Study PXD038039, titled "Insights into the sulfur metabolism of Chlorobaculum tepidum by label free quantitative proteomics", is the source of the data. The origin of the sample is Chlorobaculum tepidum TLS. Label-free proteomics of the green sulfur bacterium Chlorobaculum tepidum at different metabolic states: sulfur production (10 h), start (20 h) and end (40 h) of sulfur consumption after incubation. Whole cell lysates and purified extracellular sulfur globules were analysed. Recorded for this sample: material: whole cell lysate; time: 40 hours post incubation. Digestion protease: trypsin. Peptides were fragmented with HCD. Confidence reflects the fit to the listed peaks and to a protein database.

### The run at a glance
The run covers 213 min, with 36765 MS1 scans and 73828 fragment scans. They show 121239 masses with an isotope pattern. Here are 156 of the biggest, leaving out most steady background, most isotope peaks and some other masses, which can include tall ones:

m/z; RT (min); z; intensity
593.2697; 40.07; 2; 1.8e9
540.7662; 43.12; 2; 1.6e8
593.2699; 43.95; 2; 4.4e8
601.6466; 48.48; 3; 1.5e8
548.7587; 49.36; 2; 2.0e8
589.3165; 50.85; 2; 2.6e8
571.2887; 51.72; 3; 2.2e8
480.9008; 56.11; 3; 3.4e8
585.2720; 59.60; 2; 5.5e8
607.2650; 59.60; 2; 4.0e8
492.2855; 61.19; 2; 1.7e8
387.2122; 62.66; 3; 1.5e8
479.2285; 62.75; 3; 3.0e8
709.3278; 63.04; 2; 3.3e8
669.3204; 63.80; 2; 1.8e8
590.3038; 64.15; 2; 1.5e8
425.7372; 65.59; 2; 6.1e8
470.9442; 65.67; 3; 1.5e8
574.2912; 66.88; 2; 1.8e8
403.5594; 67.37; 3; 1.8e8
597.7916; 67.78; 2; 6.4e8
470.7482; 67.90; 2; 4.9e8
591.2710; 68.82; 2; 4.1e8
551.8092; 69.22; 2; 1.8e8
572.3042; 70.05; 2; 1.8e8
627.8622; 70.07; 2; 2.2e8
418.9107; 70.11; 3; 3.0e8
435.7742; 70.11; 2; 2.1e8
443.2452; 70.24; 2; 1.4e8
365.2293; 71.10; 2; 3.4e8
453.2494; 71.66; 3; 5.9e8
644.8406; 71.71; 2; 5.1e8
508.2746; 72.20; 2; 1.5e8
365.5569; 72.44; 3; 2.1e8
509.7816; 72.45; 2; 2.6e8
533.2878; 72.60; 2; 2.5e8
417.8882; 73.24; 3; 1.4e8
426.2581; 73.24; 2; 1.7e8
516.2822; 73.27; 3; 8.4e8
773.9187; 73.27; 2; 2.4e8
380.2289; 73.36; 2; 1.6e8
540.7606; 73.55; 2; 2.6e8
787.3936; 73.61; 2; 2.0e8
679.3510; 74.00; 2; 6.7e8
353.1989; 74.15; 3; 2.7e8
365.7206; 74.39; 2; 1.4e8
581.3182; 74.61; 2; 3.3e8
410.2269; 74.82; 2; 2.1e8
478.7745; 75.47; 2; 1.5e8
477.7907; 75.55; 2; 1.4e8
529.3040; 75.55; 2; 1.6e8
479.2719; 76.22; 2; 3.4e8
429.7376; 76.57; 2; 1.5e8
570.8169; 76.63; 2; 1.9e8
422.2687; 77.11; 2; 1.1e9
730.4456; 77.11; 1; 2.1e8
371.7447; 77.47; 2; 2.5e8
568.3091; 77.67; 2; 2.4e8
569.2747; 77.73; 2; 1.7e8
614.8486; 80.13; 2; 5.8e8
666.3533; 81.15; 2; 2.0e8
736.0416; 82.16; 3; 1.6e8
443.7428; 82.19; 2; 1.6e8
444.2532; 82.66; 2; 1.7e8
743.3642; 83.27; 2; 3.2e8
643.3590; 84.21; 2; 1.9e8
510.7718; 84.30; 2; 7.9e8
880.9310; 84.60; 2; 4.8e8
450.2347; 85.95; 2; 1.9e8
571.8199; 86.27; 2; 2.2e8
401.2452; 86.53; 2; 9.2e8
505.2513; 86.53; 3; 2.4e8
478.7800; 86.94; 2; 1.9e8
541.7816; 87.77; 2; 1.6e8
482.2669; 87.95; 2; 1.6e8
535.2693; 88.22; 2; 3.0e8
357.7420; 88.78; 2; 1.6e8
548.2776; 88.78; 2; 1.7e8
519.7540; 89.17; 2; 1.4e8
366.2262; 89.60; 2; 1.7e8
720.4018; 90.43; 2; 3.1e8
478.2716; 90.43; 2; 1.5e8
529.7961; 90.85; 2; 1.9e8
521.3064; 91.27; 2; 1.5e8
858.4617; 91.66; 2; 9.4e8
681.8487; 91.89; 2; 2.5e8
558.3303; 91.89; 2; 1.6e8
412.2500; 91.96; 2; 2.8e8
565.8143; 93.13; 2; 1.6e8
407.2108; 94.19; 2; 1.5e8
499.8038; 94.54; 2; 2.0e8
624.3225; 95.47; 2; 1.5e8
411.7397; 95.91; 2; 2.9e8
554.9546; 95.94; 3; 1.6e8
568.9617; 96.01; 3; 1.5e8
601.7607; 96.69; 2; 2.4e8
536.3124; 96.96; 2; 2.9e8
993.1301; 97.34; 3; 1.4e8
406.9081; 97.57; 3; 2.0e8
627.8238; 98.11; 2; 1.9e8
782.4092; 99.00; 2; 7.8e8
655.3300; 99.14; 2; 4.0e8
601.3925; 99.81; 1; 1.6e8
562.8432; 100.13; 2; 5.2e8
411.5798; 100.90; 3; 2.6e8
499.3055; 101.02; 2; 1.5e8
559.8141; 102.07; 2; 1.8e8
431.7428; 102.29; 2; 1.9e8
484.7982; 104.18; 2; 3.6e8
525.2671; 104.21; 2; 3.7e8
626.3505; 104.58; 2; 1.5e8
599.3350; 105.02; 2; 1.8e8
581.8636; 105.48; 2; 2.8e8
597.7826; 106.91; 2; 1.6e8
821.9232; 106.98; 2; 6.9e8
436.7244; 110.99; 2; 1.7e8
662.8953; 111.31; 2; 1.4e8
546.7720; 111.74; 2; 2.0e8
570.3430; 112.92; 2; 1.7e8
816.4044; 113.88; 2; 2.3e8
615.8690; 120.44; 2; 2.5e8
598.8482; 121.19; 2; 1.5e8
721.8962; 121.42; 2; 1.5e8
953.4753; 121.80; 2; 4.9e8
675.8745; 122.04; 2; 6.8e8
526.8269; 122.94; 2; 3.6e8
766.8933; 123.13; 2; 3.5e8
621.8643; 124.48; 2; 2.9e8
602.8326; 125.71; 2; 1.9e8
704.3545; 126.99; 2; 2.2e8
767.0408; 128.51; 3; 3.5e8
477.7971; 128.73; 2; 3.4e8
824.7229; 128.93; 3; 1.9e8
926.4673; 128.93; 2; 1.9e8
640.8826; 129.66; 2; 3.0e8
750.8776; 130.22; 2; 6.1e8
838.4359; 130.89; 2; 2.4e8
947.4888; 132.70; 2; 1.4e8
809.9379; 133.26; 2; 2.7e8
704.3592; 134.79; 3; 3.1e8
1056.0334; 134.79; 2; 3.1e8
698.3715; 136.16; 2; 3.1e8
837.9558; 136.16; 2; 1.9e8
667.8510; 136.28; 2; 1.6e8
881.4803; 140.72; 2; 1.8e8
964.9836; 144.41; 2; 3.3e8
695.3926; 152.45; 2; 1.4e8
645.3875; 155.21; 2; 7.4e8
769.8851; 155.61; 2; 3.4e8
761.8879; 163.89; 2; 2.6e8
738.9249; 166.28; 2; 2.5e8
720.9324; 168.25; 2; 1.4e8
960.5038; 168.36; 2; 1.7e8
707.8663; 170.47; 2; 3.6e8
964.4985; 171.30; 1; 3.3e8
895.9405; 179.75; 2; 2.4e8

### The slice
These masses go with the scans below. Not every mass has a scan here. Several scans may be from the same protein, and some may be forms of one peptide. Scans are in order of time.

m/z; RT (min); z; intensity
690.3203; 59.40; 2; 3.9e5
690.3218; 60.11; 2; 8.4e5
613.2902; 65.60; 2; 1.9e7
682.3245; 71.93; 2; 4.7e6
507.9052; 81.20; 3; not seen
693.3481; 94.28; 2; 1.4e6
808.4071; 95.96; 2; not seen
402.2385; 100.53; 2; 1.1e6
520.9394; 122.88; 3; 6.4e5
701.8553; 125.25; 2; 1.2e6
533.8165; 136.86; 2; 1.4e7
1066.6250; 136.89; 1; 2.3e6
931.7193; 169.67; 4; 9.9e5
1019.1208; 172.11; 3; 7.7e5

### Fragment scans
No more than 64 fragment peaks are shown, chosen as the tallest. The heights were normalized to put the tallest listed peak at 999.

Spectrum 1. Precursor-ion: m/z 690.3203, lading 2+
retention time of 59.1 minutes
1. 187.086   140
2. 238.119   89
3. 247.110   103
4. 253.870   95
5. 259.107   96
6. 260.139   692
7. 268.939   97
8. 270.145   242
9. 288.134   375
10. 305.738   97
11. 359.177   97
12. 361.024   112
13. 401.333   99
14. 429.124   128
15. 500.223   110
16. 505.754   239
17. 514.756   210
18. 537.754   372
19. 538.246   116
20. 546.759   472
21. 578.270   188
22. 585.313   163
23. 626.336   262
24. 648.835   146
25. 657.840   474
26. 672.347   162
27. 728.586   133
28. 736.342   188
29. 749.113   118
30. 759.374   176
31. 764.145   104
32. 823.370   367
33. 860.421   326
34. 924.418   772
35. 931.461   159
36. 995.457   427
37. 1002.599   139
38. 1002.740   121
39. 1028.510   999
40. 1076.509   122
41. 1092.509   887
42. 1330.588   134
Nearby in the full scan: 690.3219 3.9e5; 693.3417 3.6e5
Peptide call: TWPATSSAGM[+15.9949]AQR - very strong
Peak labels: y(11)-CH4SO 1028.510, y(11) 1092.509, y(9) 924.418, a(2) 260.139, y(11)²⁺ 546.759, y(10) 995.457, b(2) 288.134, y(11)-H2O²⁺ 537.754, y(8) 823.370, y(9)-CH4SO 860.421, internal-PAT 270.145, y(11)-CH4SO²⁺ 514.756, y(5) 578.270, y(7) 736.342, y(8)-CH4SO 759.374, y(6)-CH4SO 585.313, y(10)-CH4SO 931.461, y(11)-NH3²⁺ 538.246

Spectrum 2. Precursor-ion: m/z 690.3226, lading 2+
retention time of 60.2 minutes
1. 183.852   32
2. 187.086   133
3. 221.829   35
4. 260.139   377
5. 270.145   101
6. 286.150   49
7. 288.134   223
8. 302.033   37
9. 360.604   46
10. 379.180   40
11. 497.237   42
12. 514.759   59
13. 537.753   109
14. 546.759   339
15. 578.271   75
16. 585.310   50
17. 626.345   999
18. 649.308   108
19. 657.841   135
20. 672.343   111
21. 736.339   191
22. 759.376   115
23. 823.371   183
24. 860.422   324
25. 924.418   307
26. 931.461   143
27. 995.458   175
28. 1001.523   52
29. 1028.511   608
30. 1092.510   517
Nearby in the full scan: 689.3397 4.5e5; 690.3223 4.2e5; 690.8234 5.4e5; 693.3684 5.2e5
The same precursor as scan 1. Shared peaks include that scan's b(2), y(5), y(7), y(8), y(9), y(10), y(11) and y(11)²⁺.
Peptide call: TWPATSSAGM[+15.9949]AQR - very strong
Peak labels: y(11)-CH4SO 1028.511, y(11) 1092.510, a(2) 260.139, y(11)²⁺ 546.759, y(9)-CH4SO 860.422, y(9) 924.418, b(2) 288.134, y(7) 736.339, y(8) 823.371, y(10) 995.458, y(10)-CH4SO 931.461, y(8)-CH4SO 759.376, y(7)-CH4SO 672.343, y(11)-H2O²⁺ 537.753, y(6) 649.308, internal-PAT 270.145, y(5) 578.271, y(11)-CH4SO²⁺ 514.759, y(6)-CH4SO 585.310, y(2)-NH3 286.150

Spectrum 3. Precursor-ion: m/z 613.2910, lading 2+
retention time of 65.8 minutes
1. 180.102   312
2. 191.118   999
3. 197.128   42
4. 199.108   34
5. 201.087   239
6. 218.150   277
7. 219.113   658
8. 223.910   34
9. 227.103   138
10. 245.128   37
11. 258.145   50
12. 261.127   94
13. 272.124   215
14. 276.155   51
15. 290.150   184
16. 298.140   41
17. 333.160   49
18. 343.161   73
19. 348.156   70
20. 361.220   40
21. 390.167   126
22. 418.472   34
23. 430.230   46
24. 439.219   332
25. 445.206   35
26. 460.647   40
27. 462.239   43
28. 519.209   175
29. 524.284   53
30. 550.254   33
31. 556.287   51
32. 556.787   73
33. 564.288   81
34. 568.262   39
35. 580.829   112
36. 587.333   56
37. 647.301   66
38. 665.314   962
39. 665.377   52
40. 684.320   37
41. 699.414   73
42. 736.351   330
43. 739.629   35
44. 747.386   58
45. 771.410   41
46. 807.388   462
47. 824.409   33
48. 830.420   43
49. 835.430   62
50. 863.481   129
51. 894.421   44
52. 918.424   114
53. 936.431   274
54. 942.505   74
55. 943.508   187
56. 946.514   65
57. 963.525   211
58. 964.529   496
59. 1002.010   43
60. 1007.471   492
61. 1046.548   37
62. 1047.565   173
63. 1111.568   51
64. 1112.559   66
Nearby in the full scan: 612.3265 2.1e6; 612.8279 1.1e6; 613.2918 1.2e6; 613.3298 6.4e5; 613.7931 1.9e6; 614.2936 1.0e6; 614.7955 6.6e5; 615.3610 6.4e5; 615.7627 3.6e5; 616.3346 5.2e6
Peptide call: AFAEAAPEYEK - very strong
Peak labels: a(2) 191.118, y(5) 665.314, b(2) 219.113, y(9) 1007.471, y(7) 807.388, y(3) 439.219, y(6) 736.351, y(8) 936.431, internal-AE 201.087, internal-AEA 272.124, b(3) 290.150, internal-PEYE 519.209, internal-PE 227.103, internal-PEY 390.167, y(8)-H2O 918.424, internal-AEAA 343.161, internal-FAE 348.156, y(5)-H2O 647.301, y(2) 276.155, y(2)-H2O 258.145, y(5)²⁺ 333.160, internal-APE 298.140, y(4) 568.262, internal-PE-CO 199.108, y(4)-H2O 550.254

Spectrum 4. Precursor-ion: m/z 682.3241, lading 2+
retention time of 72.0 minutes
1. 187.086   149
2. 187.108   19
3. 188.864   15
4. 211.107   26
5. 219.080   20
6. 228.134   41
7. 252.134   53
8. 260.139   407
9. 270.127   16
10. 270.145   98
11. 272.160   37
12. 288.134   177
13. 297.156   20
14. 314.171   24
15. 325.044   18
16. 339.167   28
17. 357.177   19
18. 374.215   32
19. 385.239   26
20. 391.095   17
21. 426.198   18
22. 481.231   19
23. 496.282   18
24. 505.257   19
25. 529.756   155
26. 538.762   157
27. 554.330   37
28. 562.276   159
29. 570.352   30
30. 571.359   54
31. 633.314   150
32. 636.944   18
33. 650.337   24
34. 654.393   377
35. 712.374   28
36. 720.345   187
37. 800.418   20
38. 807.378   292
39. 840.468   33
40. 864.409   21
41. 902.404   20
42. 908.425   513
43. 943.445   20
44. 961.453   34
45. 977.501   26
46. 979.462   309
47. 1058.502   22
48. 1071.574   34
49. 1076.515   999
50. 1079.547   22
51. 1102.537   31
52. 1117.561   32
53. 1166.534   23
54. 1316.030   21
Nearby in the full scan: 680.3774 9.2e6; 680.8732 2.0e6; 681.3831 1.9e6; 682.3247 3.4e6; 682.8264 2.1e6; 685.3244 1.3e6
Relative to scan 1, this peptide measures about 15.99 Da lighter. The peaks in common include scan 1's b(2). Moved by the same mass: scan 1's y(5) to 562.276, y(7) to 720.345, y(8) to 807.378, y(9) to 908.425, y(10) to 979.462.
Peptide call: TWPATSSAGMAQR - very strong
Peak labels: y(11) 1076.515, y(9) 908.425, a(2) 260.139, y(10) 979.462, y(8) 807.378, y(7) 720.345, b(2) 288.134, y(5) 562.276, y(11)²⁺ 538.762, y(11)-H2O²⁺ 529.756, y(6) 633.314, internal-PAT 270.145, internal-PAT-H2O 252.134, y(10)-H2O 961.453, y(3) 374.215, y(11)-H2O 1058.502, internal-PATS 357.177, y(4) 505.257, y(10)-H2O²⁺ 481.231, b(2)-H2O 270.127

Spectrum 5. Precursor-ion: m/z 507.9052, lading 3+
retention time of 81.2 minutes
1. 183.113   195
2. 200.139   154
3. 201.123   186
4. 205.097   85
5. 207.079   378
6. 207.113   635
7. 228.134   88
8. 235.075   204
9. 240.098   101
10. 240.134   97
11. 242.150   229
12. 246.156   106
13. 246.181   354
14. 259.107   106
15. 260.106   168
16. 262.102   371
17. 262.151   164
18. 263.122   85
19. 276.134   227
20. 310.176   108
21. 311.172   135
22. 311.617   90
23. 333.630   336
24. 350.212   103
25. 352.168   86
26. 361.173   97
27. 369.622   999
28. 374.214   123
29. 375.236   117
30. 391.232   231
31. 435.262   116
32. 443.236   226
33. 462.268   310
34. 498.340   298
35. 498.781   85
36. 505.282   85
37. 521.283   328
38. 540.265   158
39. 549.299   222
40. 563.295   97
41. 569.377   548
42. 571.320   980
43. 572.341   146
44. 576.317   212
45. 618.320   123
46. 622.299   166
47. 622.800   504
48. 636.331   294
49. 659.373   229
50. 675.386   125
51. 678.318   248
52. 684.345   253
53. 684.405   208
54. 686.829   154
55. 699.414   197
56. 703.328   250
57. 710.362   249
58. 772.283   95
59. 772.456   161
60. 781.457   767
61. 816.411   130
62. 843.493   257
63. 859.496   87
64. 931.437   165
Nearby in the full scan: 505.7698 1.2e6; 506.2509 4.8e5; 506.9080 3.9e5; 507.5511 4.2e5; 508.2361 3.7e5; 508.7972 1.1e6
Peptide call: SFQEVDLYNNHR - strong
Peak labels: a(2) 207.113, y(5) 703.328, y(7) 931.437, y(4) 540.265, y(6) 816.411, y(5)²⁺ 352.168

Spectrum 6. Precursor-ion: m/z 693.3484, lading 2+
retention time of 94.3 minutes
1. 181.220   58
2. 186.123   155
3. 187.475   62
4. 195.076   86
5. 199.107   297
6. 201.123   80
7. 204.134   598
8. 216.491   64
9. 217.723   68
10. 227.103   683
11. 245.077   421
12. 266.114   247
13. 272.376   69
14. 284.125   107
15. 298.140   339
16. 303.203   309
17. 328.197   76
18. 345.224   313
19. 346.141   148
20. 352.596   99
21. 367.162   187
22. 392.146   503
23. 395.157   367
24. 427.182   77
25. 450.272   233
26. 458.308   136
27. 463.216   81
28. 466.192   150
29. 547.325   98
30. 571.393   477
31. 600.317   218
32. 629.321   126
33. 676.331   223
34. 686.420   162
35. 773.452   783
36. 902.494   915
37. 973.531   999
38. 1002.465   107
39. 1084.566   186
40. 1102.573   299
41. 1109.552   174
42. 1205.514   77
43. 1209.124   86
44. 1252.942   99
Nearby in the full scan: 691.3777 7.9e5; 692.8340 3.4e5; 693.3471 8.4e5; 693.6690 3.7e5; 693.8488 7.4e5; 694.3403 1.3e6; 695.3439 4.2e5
Peptide call: EGPEAESDLIAVR - very strong
Peak labels: y(9) 973.531, y(8) 902.494, y(7) 773.452, internal-PE 227.103, y(5) 571.393, b(4)-H2O 395.157, internal-PEA 298.140, y(3) 345.224, y(10) 1102.573, internal-PE-CO 199.107, b(3)-H2O 266.114, y(11)²⁺ 600.317, y(10)-H2O 1084.566, y(6) 686.420, b(5)-H2O 466.192, y(4) 458.308, b(3) 284.125, internal-PEAE 427.182, y(3)-NH3 328.197

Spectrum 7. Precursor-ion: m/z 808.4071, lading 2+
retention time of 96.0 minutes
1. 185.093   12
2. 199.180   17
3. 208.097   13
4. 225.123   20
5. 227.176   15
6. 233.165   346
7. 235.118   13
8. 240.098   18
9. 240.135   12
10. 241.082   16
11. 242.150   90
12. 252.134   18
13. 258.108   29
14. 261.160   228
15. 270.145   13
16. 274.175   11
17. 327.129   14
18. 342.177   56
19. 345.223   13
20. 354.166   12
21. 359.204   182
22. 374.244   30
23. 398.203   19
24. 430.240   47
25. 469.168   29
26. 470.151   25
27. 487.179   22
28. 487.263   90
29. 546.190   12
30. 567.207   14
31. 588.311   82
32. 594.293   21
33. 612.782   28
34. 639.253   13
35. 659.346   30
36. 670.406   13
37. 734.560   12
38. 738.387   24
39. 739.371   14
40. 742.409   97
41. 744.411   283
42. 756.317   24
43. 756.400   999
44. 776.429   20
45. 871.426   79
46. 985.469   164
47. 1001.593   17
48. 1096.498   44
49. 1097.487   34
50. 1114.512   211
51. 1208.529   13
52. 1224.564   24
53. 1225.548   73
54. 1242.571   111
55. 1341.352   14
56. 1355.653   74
Peptide call: FLLQENDPATGAPSR - very strong
Peak labels: y(8) 756.400, a(2) 233.165, b(2) 261.160, y(11) 1114.512, y(3) 359.204, y(10) 985.469, y(12) 1242.571, internal-LQ 242.150, y(5) 487.263, y(6) 588.311, y(9) 871.426, y(13) 1355.653, y(12)-NH3 1225.548, y(3)-NH3 342.177, y(4) 430.240, y(11)-H2O 1096.498, y(11)-NH3 1097.487, b(3) 374.244, y(7) 659.346, internal-QE 258.108, y(12)-H2O²⁺ 612.782, y(8)-H2O 738.387, y(12)-H2O 1224.564, internal-QEND 487.179, internal-PATGA 398.203, internal-QE-H2O 240.098, internal-PAT-H2O 252.134, internal-LL-CO 199.180, internal-LL 227.176, y(8)-NH3 739.371, internal-NDP 327.129, internal-PAT 270.145, internal-PS 185.093

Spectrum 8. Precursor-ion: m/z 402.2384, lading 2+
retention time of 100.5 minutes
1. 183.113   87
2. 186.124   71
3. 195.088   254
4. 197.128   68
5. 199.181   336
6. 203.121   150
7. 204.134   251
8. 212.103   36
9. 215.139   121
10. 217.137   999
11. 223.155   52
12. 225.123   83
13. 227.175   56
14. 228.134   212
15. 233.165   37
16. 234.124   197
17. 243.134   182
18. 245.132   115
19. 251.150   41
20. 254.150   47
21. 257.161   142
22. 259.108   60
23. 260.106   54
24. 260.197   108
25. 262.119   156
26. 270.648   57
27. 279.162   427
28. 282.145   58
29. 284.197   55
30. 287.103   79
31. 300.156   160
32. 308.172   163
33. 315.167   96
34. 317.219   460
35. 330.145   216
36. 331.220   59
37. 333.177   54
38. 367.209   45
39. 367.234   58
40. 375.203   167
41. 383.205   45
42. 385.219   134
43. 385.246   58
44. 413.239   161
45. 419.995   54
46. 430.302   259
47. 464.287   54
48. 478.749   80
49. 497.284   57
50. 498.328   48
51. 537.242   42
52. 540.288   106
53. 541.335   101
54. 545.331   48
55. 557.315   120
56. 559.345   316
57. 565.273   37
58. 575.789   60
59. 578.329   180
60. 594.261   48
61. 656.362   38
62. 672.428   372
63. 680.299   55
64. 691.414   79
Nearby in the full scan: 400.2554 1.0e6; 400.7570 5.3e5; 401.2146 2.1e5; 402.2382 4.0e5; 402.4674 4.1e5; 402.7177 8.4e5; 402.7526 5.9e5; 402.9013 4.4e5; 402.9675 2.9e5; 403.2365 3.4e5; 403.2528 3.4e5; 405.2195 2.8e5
Peptide call: MLEIGIK - very strong
Peak labels: a(2) 217.137, y(3) 317.219, y(6) 672.428, y(5) 559.345, y(4) 430.302, internal-LEIG 413.239, internal-EIG 300.156, b(2) 245.132, y(2) 260.197, y(5)-H2O 541.335, internal-EIG-H2O 282.145, internal-IGI 284.197

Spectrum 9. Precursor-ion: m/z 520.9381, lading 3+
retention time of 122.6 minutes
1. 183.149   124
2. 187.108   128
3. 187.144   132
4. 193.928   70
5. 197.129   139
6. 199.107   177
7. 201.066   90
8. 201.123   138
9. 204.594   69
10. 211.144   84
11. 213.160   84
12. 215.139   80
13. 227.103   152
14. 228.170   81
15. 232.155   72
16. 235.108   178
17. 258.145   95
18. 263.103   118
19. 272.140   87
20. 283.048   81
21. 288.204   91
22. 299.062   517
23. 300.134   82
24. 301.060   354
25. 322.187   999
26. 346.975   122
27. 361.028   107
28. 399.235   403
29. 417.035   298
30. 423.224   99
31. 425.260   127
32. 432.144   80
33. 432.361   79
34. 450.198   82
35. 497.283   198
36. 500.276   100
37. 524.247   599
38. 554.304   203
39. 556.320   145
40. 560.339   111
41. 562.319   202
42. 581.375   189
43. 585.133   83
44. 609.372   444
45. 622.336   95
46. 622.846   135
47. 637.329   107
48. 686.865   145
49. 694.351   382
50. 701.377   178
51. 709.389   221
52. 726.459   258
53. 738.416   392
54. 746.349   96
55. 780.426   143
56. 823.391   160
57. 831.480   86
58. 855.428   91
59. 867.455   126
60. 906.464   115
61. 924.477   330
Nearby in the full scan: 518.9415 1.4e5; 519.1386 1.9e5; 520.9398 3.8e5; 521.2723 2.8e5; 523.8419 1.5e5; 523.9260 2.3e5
Peptide call: ERLPLEEGISDFR - very strong
Peak labels: y(2) 322.187, y(4) 524.247, b(5) 609.372, b(3) 399.235, b(6) 738.416, y(6) 694.351, b(8) 924.477, a(5) 581.375, y(7) 823.391, b(7) 867.455, b(8)-H2O 906.464, y(5) 637.329, internal-GIS 258.145

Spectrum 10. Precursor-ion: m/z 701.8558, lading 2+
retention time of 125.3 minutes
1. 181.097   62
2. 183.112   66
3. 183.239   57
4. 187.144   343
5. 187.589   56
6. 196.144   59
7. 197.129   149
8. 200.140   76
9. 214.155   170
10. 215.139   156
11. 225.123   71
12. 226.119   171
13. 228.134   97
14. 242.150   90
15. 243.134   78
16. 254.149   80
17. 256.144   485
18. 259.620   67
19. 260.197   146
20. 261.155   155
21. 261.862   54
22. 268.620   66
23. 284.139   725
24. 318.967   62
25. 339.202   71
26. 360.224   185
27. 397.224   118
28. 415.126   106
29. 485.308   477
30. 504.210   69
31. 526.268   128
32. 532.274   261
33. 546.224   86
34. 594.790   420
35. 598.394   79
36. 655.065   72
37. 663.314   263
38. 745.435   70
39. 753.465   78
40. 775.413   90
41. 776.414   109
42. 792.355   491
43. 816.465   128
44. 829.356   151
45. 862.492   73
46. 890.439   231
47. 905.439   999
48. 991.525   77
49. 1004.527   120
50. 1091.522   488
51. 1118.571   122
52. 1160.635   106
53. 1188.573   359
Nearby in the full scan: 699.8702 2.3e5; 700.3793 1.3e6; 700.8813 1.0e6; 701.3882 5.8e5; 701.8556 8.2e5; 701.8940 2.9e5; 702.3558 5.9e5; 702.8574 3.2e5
Peptide call: ITPWIEMGDVNK - very strong
Peak labels: y(8) 905.439, internal-PW 284.139, y(7) 792.355, y(9) 1091.522, internal-PW-CO 256.144, y(10)²⁺ 594.790, y(10) 1188.573, a(2) 187.144, y(6) 663.314, y(5) 532.274, y(3) 360.224, b(2) 215.139, y(2) 261.155, b(2)-H2O 197.129, internal-PWIE 526.268, internal-PWI 397.224, internal-IE 243.134, internal-IE-H2O 225.123

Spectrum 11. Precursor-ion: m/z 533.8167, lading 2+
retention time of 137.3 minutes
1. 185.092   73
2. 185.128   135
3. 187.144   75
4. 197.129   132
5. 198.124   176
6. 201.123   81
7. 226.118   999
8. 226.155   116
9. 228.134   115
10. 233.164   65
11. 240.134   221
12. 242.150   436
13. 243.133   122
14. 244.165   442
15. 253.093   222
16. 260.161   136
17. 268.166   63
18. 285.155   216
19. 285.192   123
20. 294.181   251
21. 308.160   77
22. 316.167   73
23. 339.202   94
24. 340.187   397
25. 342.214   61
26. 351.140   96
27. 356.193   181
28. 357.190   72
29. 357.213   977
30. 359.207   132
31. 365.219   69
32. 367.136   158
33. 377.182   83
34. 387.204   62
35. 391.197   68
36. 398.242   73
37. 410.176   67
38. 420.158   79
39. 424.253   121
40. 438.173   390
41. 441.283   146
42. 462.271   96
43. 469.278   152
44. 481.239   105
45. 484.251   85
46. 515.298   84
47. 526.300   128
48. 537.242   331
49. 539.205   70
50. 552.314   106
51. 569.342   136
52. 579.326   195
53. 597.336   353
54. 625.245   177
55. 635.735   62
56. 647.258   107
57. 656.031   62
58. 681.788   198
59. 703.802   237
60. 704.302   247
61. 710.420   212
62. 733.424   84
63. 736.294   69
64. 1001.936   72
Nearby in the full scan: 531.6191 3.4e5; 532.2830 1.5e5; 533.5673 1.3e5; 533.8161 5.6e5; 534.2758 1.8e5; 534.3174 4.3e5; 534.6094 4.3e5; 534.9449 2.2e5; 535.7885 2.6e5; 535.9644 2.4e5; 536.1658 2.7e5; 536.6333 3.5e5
Peptide call: LAGAGVQIPQI - very strong
Peak labels: y(3) 357.213, b(3) 242.150, y(3)-NH3 340.187, b(7) 597.336, internal-GVQ 285.155, b(8) 710.420, b(7)-H2O 579.326, internal-AGVQ 356.193, b(6) 469.278, a(6) 441.283, y(2) 260.161, a(7) 569.342, b(2) 185.128, y(2)-NH3 243.133, internal-AGV 228.134, y(3)-H2O 339.202, internal-GVQI 398.242

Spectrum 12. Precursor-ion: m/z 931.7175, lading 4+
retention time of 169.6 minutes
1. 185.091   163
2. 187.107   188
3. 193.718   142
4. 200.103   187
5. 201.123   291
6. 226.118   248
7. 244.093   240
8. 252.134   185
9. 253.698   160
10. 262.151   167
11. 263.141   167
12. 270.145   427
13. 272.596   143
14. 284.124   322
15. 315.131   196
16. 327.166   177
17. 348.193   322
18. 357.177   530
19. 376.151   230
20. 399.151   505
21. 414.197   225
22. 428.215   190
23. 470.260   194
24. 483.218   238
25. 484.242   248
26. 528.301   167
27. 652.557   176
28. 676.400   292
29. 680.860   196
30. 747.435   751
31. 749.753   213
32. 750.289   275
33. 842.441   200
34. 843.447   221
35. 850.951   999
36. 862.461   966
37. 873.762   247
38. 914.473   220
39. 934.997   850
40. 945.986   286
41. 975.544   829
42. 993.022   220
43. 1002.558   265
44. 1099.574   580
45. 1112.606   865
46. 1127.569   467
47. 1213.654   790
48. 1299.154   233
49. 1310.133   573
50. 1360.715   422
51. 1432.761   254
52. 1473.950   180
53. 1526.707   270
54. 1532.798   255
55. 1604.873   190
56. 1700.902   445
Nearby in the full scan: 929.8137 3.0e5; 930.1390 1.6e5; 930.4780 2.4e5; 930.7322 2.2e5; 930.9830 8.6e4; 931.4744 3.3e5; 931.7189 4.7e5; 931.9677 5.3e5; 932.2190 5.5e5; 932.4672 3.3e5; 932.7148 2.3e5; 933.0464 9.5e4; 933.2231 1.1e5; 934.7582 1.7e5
Peptide call: none found

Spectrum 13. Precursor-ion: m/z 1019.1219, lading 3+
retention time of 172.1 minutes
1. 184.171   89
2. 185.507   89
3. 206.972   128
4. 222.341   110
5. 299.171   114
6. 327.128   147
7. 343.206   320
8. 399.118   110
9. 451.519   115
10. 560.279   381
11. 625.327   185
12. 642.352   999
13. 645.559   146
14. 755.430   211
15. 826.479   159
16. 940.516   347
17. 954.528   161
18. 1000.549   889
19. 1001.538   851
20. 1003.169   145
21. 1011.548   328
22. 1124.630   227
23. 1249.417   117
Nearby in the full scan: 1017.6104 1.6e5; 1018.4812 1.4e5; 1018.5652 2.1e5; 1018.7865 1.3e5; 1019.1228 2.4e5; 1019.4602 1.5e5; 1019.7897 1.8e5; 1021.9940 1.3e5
Peptide call: no peptide assigned

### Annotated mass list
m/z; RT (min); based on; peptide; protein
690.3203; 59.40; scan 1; TWPATSSAGM[+15.9949]AQR; Uncharacterized protein (Q8KBH5)
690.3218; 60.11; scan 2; TWPATSSAGM[+15.9949]AQR; Uncharacterized protein (Q8KBH5)
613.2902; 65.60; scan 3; AFAEAAPEYEK; Uncharacterized protein (Q8KBH5)
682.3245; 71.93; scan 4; TWPATSSAGMAQR; Uncharacterized protein (Q8KBH5)
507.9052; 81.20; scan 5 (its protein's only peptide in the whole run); SFQEVDLYNNHR; Potassium channel protein, putative (Q8KG47) (rests on one peptide)
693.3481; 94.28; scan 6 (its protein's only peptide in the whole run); EGPEAESDLIAVR; Manganese-dependent ADP-ribose/CDP-alcohol diphosphatase (Q8KAR4) (rests on one peptide)
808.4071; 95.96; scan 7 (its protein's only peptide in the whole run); FLLQENDPATGAPSR; mraZ (rests on one peptide)
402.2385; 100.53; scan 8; MLEIGIK; Uncharacterized protein (Q8KBH5)
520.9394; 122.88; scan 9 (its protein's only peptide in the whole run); ERLPLEEGISDFR; Glycosyl transferase (Q8KAF2) (rests on one peptide)
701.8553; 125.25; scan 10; ITPWIEMGDVNK; Uncharacterized protein (Q8KBH5)
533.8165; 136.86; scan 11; LAGAGVQIPQI; Uncharacterized protein (Q8KBH5)
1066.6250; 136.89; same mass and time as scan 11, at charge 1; LAGAGVQIPQI; Uncharacterized protein (Q8KBH5)
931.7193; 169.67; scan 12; unknown; -
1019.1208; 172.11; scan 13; unknown; -

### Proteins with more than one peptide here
- Scans 1, 2, 3, 4, 8, 10 and 11: 5 peptides of Uncharacterized protein (CT1812, Q8KBH5). These scans cover residues 37-43, 83-94, 169-179, 220-232 and 237-247 of its 247 residues.